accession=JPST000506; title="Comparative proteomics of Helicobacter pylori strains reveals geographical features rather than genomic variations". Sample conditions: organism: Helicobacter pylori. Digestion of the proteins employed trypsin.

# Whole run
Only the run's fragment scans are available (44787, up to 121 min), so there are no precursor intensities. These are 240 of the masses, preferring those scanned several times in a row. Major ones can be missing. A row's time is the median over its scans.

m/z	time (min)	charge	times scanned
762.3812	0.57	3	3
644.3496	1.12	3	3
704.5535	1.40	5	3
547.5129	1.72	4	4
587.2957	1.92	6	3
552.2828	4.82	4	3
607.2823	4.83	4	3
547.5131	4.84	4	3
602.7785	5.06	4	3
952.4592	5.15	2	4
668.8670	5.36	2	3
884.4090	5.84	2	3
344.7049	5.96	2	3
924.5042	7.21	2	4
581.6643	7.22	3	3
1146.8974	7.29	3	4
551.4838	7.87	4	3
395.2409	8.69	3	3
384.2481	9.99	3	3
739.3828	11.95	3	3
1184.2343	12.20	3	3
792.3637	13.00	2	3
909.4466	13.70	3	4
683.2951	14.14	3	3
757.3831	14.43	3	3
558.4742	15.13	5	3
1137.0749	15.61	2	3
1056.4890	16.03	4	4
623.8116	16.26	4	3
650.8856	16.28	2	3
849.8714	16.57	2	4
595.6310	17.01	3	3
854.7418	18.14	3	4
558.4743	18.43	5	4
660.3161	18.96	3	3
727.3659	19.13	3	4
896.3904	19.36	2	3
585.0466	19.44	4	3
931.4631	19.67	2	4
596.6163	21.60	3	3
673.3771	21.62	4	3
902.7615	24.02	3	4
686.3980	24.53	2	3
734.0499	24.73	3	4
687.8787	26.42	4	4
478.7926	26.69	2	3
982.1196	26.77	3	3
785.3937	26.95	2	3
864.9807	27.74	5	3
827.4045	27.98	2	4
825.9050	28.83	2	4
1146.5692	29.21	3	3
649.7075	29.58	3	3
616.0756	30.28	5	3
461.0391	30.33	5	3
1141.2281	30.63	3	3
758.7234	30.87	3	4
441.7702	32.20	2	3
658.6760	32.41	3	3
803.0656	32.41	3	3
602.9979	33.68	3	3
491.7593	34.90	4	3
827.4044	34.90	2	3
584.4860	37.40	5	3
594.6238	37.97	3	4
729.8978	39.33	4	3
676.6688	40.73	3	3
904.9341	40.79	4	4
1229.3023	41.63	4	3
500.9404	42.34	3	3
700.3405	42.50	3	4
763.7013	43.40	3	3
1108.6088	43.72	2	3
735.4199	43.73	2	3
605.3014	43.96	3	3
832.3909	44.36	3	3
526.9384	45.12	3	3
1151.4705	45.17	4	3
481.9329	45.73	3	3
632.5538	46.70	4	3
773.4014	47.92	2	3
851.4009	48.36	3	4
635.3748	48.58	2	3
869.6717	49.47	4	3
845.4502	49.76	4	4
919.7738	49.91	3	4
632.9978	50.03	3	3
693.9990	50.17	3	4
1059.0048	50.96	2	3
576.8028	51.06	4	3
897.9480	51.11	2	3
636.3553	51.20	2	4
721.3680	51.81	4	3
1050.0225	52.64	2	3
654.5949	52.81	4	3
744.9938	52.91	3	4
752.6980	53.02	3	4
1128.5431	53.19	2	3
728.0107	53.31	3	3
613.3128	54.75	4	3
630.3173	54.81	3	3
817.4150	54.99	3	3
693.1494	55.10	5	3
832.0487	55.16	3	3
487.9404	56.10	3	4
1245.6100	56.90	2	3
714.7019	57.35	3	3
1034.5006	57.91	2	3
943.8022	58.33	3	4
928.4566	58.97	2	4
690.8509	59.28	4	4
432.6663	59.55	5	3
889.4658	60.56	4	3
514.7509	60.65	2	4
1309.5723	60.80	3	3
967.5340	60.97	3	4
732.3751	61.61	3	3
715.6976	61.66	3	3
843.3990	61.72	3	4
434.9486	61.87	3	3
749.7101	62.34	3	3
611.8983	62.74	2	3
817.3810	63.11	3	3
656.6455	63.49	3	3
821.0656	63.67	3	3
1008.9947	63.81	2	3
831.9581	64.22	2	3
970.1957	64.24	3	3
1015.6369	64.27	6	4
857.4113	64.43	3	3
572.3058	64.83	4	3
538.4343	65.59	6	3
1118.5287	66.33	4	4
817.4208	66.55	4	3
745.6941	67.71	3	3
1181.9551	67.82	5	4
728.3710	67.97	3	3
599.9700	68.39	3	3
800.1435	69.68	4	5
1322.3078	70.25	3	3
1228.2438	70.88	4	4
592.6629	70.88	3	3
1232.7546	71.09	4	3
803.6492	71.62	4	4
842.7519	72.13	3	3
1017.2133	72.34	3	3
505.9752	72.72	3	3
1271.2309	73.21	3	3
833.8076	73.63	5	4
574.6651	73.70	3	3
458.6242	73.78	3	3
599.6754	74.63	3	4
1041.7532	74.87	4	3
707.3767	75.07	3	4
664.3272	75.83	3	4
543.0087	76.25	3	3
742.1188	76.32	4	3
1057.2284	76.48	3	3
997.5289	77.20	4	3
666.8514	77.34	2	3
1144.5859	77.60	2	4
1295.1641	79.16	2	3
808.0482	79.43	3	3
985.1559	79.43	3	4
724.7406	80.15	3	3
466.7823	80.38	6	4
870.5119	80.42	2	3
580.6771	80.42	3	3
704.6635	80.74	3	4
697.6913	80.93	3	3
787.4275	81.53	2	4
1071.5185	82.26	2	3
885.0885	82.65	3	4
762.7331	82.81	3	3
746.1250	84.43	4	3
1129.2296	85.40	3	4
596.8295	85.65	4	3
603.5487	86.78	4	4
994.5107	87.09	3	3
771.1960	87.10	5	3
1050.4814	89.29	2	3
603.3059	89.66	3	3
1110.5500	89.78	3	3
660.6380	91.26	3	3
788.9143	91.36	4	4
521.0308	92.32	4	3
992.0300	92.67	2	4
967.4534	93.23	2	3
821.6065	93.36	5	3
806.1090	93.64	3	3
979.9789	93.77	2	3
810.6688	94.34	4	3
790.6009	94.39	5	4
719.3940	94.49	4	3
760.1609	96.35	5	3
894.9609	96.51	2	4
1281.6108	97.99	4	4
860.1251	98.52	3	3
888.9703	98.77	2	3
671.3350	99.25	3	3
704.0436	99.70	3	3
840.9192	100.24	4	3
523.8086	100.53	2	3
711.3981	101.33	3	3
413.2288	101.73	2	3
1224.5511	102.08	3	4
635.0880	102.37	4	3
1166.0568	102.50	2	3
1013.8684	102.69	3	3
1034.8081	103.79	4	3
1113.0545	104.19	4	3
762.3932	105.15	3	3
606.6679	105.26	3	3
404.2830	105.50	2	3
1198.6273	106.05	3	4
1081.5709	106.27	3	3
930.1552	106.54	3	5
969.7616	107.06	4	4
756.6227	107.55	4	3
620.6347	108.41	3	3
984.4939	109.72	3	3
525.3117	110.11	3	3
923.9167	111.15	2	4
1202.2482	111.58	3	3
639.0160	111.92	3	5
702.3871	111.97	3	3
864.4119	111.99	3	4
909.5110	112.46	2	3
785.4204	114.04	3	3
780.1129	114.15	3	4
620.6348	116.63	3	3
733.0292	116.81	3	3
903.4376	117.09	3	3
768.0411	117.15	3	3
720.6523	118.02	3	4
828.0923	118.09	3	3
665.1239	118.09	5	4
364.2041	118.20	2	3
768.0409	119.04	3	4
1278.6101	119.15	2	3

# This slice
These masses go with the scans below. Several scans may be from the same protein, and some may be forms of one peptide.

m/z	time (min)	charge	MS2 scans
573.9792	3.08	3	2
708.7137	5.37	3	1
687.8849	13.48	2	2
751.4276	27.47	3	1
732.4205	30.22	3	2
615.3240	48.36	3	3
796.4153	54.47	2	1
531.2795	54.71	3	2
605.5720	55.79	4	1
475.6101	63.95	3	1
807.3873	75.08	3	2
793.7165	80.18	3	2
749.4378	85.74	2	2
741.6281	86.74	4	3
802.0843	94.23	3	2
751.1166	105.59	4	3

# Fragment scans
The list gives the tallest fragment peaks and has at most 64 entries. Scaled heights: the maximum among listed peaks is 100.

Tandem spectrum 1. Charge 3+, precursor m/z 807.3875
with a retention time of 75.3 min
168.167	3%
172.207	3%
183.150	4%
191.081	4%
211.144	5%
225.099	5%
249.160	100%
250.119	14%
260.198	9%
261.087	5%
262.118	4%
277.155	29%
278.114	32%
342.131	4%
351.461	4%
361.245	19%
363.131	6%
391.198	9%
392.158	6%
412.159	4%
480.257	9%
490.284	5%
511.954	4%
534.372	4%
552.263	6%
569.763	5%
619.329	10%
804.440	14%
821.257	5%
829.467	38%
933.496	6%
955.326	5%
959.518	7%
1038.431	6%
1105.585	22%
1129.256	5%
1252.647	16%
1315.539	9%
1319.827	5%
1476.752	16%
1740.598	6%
Shortlist:
1. IYNYNFESHFFEPIEETIK (very strong, 99%)
Protein: Carbonic anhydrase (cynT, Q9ZN54)
Marked peaks: [(249.160, "a2"), (829.467, "y7"), (278.114, "internal-YN"), (277.155, "b2"), (1105.585, "y9"), (361.245, "y3"), (1252.647, "y10"), (1476.752, "y12"), (250.119, "internal-YN-CO"), (619.329, "y5"), (391.198, "b3"), (260.198, "y2"), (392.158, "internal-NYN"), (490.284, "y4"), (225.099, "internal-SH"), (211.144, "internal-PI"), (183.150, "internal-PI-CO"), (262.118, "internal-NF")]

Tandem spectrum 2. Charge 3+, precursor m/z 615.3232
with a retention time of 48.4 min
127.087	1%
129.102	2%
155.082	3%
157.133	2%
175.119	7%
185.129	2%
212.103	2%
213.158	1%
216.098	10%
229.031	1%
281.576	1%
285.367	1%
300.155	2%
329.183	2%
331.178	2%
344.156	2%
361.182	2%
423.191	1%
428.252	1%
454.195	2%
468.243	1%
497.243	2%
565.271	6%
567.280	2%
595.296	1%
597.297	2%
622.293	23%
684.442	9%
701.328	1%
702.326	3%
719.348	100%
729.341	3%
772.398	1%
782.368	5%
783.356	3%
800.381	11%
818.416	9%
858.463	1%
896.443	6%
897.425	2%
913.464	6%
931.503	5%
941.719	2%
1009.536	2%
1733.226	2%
Shortlist:
1. TNLEGVDAILVPGGFGER (very strong, 99%)
Protein: a variant or close relative of CTP synthase (pyrG, Q9ZM99)
Marked peaks: [(719.348, "y7"), (622.293, "y6"), (800.381, "b8"), (216.098, "b2"), (818.416, "y8"), (175.119, "y1"), (896.443, "b9-NH3"), (913.464, "b9"), (565.271, "y5"), (931.503, "y9"), (782.368, "b8-H2O"), (783.356, "b8-NH3"), (155.082, "internal-PG"), (729.341, "b7"), (702.326, "y7-NH3"), (157.133, "internal-AI-CO"), (212.103, "internal-PGG"), (185.129, "internal-AI"), (329.183, "b3"), (344.156, "y3-NH3"), (361.182, "y3"), (497.243, "b5-H2O"), (300.155, "internal-LEG"), (127.087, "internal-PG-CO"), (213.158, "internal-LV")]

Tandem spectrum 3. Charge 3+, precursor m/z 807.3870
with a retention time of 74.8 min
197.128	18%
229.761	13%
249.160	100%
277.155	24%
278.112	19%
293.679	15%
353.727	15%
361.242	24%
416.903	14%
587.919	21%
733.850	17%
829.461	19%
Same precursor as scan 1. The peaks in common include that scan's b2, y3 and y7.
Shortlist:
1. IYNYNFESHFFEPIEETIK (weak, 60%)
Protein: Carbonic anhydrase (cynT, Q9ZN54), if the peptide is right
Marked peaks: [(249.160, "a2"), (277.155, "b2"), (361.242, "y3"), (829.461, "y7"), (278.112, "internal-YN")]

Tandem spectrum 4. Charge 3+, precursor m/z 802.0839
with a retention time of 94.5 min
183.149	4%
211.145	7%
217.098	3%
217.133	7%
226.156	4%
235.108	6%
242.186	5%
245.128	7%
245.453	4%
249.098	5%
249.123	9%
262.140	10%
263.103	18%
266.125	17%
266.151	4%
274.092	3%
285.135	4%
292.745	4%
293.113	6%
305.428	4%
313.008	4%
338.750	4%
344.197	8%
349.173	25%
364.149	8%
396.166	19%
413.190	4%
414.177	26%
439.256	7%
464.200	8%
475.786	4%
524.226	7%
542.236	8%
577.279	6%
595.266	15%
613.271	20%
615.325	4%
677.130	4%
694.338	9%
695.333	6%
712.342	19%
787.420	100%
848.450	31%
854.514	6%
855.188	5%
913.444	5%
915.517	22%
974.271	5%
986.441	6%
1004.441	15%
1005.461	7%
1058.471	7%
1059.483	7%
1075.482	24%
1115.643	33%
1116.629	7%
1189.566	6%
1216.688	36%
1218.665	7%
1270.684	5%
Shortlist:
1. EFHQAVYEAITSLKPLLDSDK (very strong, 99%)
Protein: NADP-specific glutamate dehydrogenase (gdhA, P55990)
Marked peaks: [(787.420, "y7"), (1216.688, "y11"), (1115.643, "y10"), (414.177, "b3"), (349.173, "y3"), (1075.482, "b9"), (915.517, "y8"), (613.271, "b5"), (396.166, "b3-H2O"), (712.342, "b6"), (266.125, "internal-HQ"), (1004.441, "b8"), (595.266, "b5-H2O"), (262.140, "y2"), (694.338, "b6-H2O"), (249.123, "a2"), (464.200, "y4"), (542.236, "b4"), (364.149, "internal-YEA"), (1116.629, "y10 iso1"), (439.256, "internal-PLLD"), (524.226, "b4-H2O"), (211.145, "internal-PL"), (1059.483, "b9-NH3 iso1"), (1058.471, "b9-NH3"), (1005.461, "b8 iso1"), (986.441, "b8-H2O"), (577.279, "y5"), (293.113, "internal-YE"), (695.333, "b6-H2O iso1"), (242.186, "internal-LK"), (285.135, "internal-FH"), (413.190, "internal-FHQ"), (183.149, "internal-PL-CO"), (226.156, "internal-KP")]

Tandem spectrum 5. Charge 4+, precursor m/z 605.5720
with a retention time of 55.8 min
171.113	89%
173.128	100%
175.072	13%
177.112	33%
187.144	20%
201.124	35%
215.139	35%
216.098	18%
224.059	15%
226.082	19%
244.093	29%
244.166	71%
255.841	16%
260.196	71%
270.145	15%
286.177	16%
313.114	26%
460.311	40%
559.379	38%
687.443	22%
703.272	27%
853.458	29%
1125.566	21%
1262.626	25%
Shortlist:
1. GISSSSIATLLQHC(+57.02)NYQVSILK (strong, 90%)
Protein: CTP synthase (pyrG, Q9ZM99)
Marked peaks: [(171.113, "b2"), (260.196, "y2"), (460.311, "y4"), (559.379, "y5"), (687.443, "y6"), (187.144, "y3^2+"), (286.177, "internal-IAT")]

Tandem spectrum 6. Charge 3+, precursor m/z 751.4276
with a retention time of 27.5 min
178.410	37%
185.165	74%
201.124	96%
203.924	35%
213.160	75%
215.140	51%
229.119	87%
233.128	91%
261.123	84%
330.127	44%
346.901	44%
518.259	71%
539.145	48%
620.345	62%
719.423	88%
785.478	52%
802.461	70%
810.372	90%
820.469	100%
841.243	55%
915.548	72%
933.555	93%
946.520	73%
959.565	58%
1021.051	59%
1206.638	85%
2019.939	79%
Shortlist:
1. VINVH(+57.02)VTLIPYIQTTNELK (very weak, 25%)
2. (+57.02)-VINVHVTLIPYIQTTNELK (very weak, 10%)
Protein: CTP synthase (pyrG, Q9ZM99), if the peptide is right
Marked peaks (first sequence): [(820.469, "b7"), (201.124, "internal-VT"), (933.555, "b8"), (233.128, "internal-PY-CO"), (719.423, "b6"), (1206.638, "y10"), (261.123, "internal-PY"), (213.160, "b2"), (185.165, "a2"), (946.520, "y8"), (915.548, "b8-H2O"), (802.461, "b7-H2O"), (620.345, "b5"), (215.140, "internal-TL")]

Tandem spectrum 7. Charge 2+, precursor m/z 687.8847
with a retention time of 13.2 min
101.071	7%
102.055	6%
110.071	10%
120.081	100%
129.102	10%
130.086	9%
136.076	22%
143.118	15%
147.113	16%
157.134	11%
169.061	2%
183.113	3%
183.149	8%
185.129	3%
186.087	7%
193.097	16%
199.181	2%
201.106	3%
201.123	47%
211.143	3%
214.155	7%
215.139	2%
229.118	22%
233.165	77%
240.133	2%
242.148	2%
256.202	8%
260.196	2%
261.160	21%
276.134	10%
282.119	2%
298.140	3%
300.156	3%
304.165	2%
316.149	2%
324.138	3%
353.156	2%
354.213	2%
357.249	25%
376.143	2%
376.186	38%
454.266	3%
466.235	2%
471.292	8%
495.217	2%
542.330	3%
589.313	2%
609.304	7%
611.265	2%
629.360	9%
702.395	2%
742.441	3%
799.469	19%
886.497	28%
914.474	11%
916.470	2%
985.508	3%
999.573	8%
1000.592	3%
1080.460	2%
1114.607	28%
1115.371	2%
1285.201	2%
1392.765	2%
Shortlist:
1. FIDLSGLSANPIK (very strong, 99%)
Protein: beta-lactamase (hp0519, A5JGC5)
Marked peaks: [(120.081, "immonium F"), (233.165, "a2"), (201.123, "internal-LS"), (376.186, "b3"), (1114.607, "y11"), (886.497, "y9"), (357.249, "y3"), (229.118, "internal-ID"), (261.160, "b2"), (799.469, "y8"), (147.113, "y1"), (129.102, "y1-H2O"), (130.086, "y1-NH3"), (629.360, "y6"), (471.292, "y4"), (183.149, "internal-PI-CO"), (999.573, "y10"), (186.087, "internal-AN"), (183.113, "internal-LS-H2O"), (1000.592, "y10 iso1"), (298.140, "internal-DLS-H2O"), (454.266, "y4-NH3"), (211.143, "internal-PI"), (542.330, "y5"), (742.441, "y7"), (260.196, "y2"), (316.149, "internal-DLS")]

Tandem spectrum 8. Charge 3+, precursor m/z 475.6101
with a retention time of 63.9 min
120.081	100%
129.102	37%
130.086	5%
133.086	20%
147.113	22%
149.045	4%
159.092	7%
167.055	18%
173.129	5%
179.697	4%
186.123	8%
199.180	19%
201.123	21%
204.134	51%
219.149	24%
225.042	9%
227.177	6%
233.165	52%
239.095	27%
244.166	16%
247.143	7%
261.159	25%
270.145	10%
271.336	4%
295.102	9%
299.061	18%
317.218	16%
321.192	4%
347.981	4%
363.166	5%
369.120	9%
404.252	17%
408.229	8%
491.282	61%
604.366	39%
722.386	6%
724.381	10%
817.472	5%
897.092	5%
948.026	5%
Shortlist:
1. FIFVTGGVLSSLGK (very strong, 99%)
Protein: CTP synthase (pyrG, Q9ZM99)
Marked peaks: [(120.081, "immonium F"), (491.282, "y5"), (233.165, "a2"), (204.134, "y2"), (604.366, "y6"), (129.102, "y1-H2O"), (261.159, "b2"), (219.149, "internal-FV-CO"), (147.113, "y1"), (201.123, "internal-VT"), (404.252, "y4"), (317.218, "y3"), (186.123, "y2-H2O"), (408.229, "b3"), (247.143, "internal-FV"), (722.386, "b7"), (817.472, "y9"), (173.129, "internal-VT-CO"), (130.086, "y1-NH3")]

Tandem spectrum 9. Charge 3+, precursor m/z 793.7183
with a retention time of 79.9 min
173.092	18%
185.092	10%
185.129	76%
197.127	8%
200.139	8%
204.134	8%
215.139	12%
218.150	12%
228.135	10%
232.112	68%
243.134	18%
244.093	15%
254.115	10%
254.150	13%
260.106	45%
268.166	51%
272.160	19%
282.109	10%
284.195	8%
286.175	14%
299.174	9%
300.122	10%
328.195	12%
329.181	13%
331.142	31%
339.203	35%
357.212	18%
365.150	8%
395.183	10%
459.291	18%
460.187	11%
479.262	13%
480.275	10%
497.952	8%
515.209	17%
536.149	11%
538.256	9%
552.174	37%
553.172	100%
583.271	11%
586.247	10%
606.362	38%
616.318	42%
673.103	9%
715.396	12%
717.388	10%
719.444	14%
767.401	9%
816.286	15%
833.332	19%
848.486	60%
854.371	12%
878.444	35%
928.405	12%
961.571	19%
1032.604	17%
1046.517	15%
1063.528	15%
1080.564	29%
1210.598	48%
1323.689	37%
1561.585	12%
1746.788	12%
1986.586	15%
Shortlist:
1. C(+57.02)VAEGANMPSSNEAIELFLQAK (very strong, 99%)
Protein: a variant or close relative of NADP-specific glutamate dehydrogenase (gdhA, P55990)
Marked peaks: [(232.112, "a2"), (848.486, "y7"), (260.106, "b2"), (606.362, "y5"), (331.142, "b3"), (961.571, "y8"), (833.332, "b8"), (459.291, "y4"), (1032.604, "y9"), (515.209, "internal-PSSNE"), (816.286, "b8-NH3"), (719.444, "y6"), (329.181, "y3-NH3"), (218.150, "y2"), (328.195, "y3-H2O"), (460.187, "b4"), (586.247, "internal-PSSNEA"), (200.139, "y2-H2O")]

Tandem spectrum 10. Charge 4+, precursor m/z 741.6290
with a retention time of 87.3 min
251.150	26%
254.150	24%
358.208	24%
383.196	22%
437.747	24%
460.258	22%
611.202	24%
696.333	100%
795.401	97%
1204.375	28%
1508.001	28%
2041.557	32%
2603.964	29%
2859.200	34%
Shortlist:
1. HIGATTDVPAGDIGVGEREIGYLFGQYK (weak, 60%)
Protein: NADP-specific glutamate dehydrogenase (gdhA, P55990), if the peptide is right
Marked peaks: [(696.333, "b7"), (795.401, "b8"), (251.150, "b2"), (383.196, "internal-DVPA")]

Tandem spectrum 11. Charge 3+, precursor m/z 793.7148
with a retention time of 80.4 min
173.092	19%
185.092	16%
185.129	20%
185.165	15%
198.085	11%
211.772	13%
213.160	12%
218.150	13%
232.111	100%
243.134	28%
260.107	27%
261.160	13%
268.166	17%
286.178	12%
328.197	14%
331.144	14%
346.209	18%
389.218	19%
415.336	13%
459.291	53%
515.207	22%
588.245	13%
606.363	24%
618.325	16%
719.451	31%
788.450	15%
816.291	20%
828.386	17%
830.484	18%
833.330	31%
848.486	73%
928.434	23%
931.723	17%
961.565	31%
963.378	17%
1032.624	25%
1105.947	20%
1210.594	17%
Same precursor as scan 9. Recurring here: scan 9's b8, y2, y4, y5, y6, y7, y8 and y9.
Shortlist:
1. C(+57.02)VAEGANMPSSNEAIELFLQAK (very strong, 99%)
Protein: a variant or close relative of NADP-specific glutamate dehydrogenase (gdhA, P55990)
Marked peaks: [(232.111, "a2"), (848.486, "y7"), (459.291, "y4"), (961.565, "y8"), (719.451, "y6"), (833.330, "b8"), (243.134, "internal-IE"), (260.107, "b2"), (1032.624, "y9"), (606.363, "y5"), (515.207, "internal-PSSNE"), (185.129, "internal-AI"), (816.291, "b8-NH3"), (389.218, "internal-FLQ"), (830.484, "y7-H2O"), (346.209, "y3"), (185.092, "internal-PS"), (331.144, "b3"), (328.197, "y3-H2O"), (261.160, "internal-LF"), (588.245, "b6"), (218.150, "y2")]

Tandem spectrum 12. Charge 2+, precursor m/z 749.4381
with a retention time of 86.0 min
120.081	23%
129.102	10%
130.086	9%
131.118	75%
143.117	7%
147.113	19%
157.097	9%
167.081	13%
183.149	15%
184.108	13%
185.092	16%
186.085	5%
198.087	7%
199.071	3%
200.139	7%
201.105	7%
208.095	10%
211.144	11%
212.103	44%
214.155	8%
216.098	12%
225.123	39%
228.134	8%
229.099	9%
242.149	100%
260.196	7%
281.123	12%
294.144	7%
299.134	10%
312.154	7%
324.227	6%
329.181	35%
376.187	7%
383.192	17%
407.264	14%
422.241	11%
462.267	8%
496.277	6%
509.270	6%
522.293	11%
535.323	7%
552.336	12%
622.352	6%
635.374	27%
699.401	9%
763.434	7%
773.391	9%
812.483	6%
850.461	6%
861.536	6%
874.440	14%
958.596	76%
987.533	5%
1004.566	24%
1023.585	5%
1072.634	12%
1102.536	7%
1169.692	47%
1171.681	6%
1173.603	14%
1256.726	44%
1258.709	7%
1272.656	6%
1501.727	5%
Shortlist:
1. LQSPNPIILDFIK (very strong, 99%)
Protein: CTP synthase (pyrG, Q9ZM99)
Marked peaks: [(242.149, "b2"), (958.596, "y8"), (1169.692, "y10"), (1256.726, "y11"), (212.103, "internal-PN"), (225.123, "b2-NH3"), (329.181, "b3"), (635.374, "y5"), (120.081, "immonium F"), (147.113, "y1"), (185.092, "internal-SP"), (183.149, "internal-PI-CO"), (407.264, "y3"), (184.108, "internal-PN-CO"), (167.081, "internal-SP-H2O"), (216.098, "internal-QS"), (552.336, "internal-PIILD"), (281.123, "internal-SPN-H2O"), (1072.634, "y9"), (211.144, "internal-PI"), (522.293, "y4"), (422.241, "internal-PNPI"), (129.102, "y1-H2O"), (299.134, "internal-SPN"), (699.401, "internal-PIILDF"), (130.086, "y1-NH3"), (157.097, "internal-SP-CO"), (214.155, "a2"), (376.187, "internal-LDF"), (312.154, "b3-NH3"), (535.323, "internal-PNPII"), (198.087, "internal-QS-H2O"), (260.196, "y2"), (324.227, "internal-PII"), (861.536, "y7")]

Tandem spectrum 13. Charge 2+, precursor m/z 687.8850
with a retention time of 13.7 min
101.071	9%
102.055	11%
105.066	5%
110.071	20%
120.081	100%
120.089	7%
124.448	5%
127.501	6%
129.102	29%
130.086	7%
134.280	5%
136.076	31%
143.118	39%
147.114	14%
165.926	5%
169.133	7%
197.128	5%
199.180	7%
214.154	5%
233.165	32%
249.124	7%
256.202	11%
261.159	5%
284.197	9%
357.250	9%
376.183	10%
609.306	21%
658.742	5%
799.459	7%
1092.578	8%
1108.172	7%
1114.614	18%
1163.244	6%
The same precursor as scan 7. Shared peaks include that scan's b2, b3, y1, y3, y8 and y11.
Shortlist:
1. FIDLSGLSANPIK (strong, 90%)
Protein: beta-lactamase (hp0519, A5JGC5)
Marked peaks: [(120.081, "immonium F"), (233.165, "a2"), (129.102, "y1-H2O"), (1114.614, "y11"), (147.114, "y1"), (376.183, "b3"), (357.250, "y3"), (130.086, "y1-NH3"), (799.459, "y8"), (261.159, "b2")]

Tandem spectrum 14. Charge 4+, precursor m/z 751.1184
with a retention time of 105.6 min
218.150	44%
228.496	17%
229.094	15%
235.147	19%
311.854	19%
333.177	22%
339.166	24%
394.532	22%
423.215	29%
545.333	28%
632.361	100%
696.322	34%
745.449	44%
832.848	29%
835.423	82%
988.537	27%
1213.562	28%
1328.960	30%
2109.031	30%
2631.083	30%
Shortlist:
1. GGNAIWHVPC(+57.02)FAAFPSATENELSVLDAK (strong, 90%)
Protein: a variant or close relative of NADP-specific glutamate dehydrogenase (gdhA, P55990)
Marked peaks: [(632.361, "y6"), (835.423, "b8"), (745.449, "y7"), (218.150, "y2"), (423.215, "internal-WHV"), (545.333, "y5"), (988.537, "y9"), (333.177, "y3"), (229.094, "b3")]

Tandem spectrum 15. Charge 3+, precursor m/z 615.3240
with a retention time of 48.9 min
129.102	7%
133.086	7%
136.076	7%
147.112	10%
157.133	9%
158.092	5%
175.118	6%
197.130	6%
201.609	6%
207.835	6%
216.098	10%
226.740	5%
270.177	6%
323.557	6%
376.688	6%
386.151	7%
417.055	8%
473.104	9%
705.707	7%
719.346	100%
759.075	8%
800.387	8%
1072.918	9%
Same precursor as scan 2. Shared peaks include scan 2's b2, b8, y1 and y7.
Shortlist:
1. TNLEGVDAILVPGGFGER (weak, 60%)
Protein: a variant or close relative of CTP synthase (pyrG, Q9ZM99), if the peptide is right
Marked peaks: [(719.346, "y7"), (216.098, "b2"), (800.387, "b8"), (175.118, "y1"), (197.130, "internal-VP"), (158.092, "y1-NH3")]

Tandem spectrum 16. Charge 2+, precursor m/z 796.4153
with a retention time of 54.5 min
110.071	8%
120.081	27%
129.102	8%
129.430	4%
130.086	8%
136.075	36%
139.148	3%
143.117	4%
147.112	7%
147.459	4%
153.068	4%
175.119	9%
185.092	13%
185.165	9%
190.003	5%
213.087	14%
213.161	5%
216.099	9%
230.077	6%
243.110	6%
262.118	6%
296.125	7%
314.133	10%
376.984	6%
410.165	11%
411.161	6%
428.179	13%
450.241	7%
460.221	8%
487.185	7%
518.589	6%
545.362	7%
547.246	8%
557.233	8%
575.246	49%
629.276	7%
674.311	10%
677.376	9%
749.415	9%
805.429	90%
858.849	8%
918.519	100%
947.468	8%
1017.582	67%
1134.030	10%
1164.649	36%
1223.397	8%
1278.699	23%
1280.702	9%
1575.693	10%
Shortlist:
1. DPTNFVLGANIAGFR (very strong, 99%)
Protein: NADP-specific glutamate dehydrogenase (gdhA, P55990)
Marked peaks: [(918.519, "y9"), (805.429, "y8"), (1017.582, "y10"), (575.246, "b5"), (1164.649, "y11"), (120.081, "immonium F"), (1278.699, "y12"), (213.087, "b2"), (185.092, "a2"), (428.179, "b4"), (410.165, "b4-H2O"), (314.133, "b3"), (674.311, "b6"), (216.099, "internal-TN"), (175.119, "y1"), (677.376, "y6"), (185.165, "internal-VL-CO"), (460.221, "internal-PTNF"), (547.246, "a5"), (557.233, "b5-H2O"), (450.241, "y4"), (296.125, "b3-H2O"), (411.161, "b4-H2O iso1"), (243.110, "internal-GAN"), (262.118, "internal-NF"), (213.161, "internal-VL")]

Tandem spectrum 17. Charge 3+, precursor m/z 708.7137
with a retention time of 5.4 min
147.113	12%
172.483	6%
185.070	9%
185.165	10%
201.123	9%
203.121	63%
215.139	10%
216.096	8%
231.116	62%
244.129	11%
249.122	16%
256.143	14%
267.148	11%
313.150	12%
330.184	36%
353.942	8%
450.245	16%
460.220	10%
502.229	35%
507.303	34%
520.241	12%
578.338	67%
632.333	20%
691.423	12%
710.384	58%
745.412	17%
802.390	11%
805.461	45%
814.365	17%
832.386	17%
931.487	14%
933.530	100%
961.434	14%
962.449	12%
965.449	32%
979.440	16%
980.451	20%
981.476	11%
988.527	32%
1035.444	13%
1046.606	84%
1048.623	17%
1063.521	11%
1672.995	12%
Shortlist:
1. EFKDPTNFVLGANIAGFRK (very strong, 99%)
Protein: NADP-specific glutamate dehydrogenase (gdhA, P55990)
Marked peaks: [(933.530, "y9"), (1046.606, "y10"), (578.338, "y5"), (805.461, "y7"), (502.229, "b4-H2O"), (507.303, "y4"), (980.451, "b8 iso1"), (814.365, "b7-H2O"), (745.412, "y14-H2O^2+"), (832.386, "b7"), (979.440, "b8"), (249.122, "a2"), (961.434, "b8-H2O"), (691.423, "y6"), (962.449, "b8-H2O iso1"), (313.150, "internal-PTN"), (520.241, "b4"), (147.113, "y1"), (244.129, "internal-KD"), (460.220, "internal-PTNF"), (216.096, "internal-TN")]

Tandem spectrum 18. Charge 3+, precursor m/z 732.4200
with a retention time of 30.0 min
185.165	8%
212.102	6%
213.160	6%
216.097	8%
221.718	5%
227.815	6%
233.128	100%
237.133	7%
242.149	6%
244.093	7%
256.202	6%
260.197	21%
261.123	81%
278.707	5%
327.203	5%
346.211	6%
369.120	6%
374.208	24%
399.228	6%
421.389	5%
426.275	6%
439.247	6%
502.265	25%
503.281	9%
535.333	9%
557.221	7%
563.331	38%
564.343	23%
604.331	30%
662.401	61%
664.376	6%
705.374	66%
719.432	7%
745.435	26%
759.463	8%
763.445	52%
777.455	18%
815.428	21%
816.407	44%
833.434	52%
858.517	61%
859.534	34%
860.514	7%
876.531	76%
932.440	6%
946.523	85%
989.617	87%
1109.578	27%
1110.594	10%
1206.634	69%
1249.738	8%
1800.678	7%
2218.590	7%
Shortlist:
1. VINVHVTLIPYIQTTNELK (very strong, 99%)
Protein: CTP synthase (pyrG, Q9ZM99)
Marked peaks: [(233.128, "internal-PY-CO"), (989.617, "b9"), (946.523, "y8"), (261.123, "internal-PY"), (876.531, "b8"), (1206.634, "y10"), (705.374, "y6"), (858.517, "b8-H2O"), (662.401, "b6"), (833.434, "y7"), (763.445, "b7"), (816.407, "y7-NH3"), (563.331, "b5"), (859.534, "b8-H2O iso1"), (604.331, "y5"), (1109.578, "y9"), (745.435, "b7-H2O"), (502.265, "internal-PYIQ"), (374.208, "internal-IPY"), (564.343, "b5 iso1"), (260.197, "y2"), (815.428, "y7-H2O"), (1110.594, "y9 iso1"), (503.281, "y4"), (535.333, "a5"), (185.165, "a2"), (216.097, "internal-TN"), (1249.738, "b11"), (244.093, "internal-NE"), (237.133, "internal-VH"), (242.149, "internal-IQ"), (426.275, "b4"), (213.160, "b2"), (327.203, "b3")]

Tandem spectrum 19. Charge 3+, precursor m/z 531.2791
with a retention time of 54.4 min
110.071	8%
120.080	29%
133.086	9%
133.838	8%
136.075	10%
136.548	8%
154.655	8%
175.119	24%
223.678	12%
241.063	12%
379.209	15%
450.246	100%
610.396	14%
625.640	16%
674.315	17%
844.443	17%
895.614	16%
Same neutral mass as scan 16, in a different charge state and at about the same time. The peaks in common include scan 16's b6, y1 and y4.
Shortlist:
1. DPTNFVLGANIAGFR (strong, 90%)
Protein: NADP-specific glutamate dehydrogenase (gdhA, P55990)
Marked peaks: [(450.246, "y4"), (120.080, "immonium F"), (175.119, "y1"), (674.315, "b6"), (379.209, "y3")]

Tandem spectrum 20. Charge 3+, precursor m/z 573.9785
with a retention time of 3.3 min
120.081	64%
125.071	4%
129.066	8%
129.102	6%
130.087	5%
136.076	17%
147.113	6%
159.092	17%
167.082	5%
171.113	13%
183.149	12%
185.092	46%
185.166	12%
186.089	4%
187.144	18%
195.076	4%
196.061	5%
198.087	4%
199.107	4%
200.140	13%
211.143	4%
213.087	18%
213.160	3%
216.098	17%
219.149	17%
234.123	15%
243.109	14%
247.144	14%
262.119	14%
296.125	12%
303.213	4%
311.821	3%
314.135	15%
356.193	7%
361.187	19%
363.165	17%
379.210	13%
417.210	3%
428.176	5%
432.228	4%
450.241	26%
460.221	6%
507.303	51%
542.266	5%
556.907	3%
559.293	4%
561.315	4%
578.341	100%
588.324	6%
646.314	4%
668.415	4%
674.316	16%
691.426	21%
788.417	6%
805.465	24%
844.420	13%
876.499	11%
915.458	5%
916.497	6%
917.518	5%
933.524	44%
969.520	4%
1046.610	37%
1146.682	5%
Relative to scan 16, the neutral mass is about 128.10 Da heavier. Shared peaks include that scan's b2, b3, b4 and b6. Shifted by that mass: scan 16's y1 to 303.213 (y2 here), y4 to 578.341 (y5 here), y6 to 805.465 (y7 here), y8 to 933.524 (y9 here), y9 to 1046.610 (y10 here).
Shortlist:
1. DPTNFVLGANIAGFRK (very strong, 99%)
Protein: NADP-specific glutamate dehydrogenase (gdhA, P55990)
Marked peaks: [(578.341, "y5"), (120.081, "immonium F"), (507.303, "y4"), (185.092, "a2"), (933.524, "y9"), (1046.610, "y10"), (805.465, "y7"), (691.426, "y6"), (361.187, "internal-NFV"), (213.087, "b2"), (219.149, "internal-FV-CO"), (363.165, "internal-TNF"), (216.098, "internal-TN"), (674.316, "b6"), (314.135, "b3"), (234.123, "internal-NF-CO"), (247.144, "internal-FV"), (262.119, "internal-NF"), (243.109, "internal-GAN"), (171.113, "internal-LG"), (844.420, "b8"), (296.125, "b3-H2O"), (185.166, "internal-VL-CO"), (876.499, "y8"), (129.066, "internal-GA"), (356.193, "internal-LGAN"), (460.221, "internal-PTNF"), (916.497, "y9-NH3"), (147.113, "y1"), (129.102, "y1-H2O"), (915.458, "b9"), (428.176, "b4"), (130.087, "y1-NH3"), (432.228, "internal-AGFR"), (559.293, "internal-PTNFV"), (186.089, "internal-AN"), (199.107, "internal-PT"), (195.076, "b2-H2O"), (303.213, "y2"), (561.315, "y5-NH3"), (198.087, "internal-TN-H2O"), (646.314, "a6"), (213.160, "internal-VL")]

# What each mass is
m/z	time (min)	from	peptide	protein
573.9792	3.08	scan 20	DPTNFVLGANIAGFRK	gdhA
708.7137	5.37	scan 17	EFKDPTNFVLGANIAGFRK	gdhA
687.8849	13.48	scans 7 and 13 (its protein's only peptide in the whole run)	FIDLSGLSANPIK	beta-lactamase (A5JGC5) (rests on one peptide)
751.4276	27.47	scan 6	VINVH(+57.02)VTLIPYIQTTNELK (only a guess)	pyrG, if the peptide is right
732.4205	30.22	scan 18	VINVHVTLIPYIQTTNELK	pyrG
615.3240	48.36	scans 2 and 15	TNLEGVDAILVPGGFGER	a variant or close relative of pyrG
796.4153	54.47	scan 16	DPTNFVLGANIAGFR	gdhA
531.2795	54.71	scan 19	DPTNFVLGANIAGFR	gdhA
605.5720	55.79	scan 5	GISSSSIATLLQHC(+57.02)NYQVSILK	pyrG
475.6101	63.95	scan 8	FIFVTGGVLSSLGK	pyrG
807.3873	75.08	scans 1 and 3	IYNYNFESHFFEPIEETIK	cynT
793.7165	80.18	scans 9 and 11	C(+57.02)VAEGANMPSSNEAIELFLQAK	a variant or close relative of gdhA
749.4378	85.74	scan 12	LQSPNPIILDFIK	pyrG
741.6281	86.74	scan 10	HIGATTDVPAGDIGVGEREIGYLFGQYK (uncertain)	gdhA, if the peptide is right
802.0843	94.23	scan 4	EFHQAVYEAITSLKPLLDSDK	gdhA
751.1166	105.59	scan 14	GGNAIWHVPC(+57.02)FAAFPSATENELSVLDAK	a variant or close relative of gdhA

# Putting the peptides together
- Scans 2, 5, 8, 12 and 18: 5 peptides of CTP synthase (pyrG, Q9ZM99) or of its close relatives. Scans 6 and 15 may belong here too.
- Scans 4, 9, 11, 14, 16, 17, 19 and 20: 6 peptides of NADP-specific glutamate dehydrogenase (gdhA, P55990) or of its close relatives. Scan 10 may belong here too.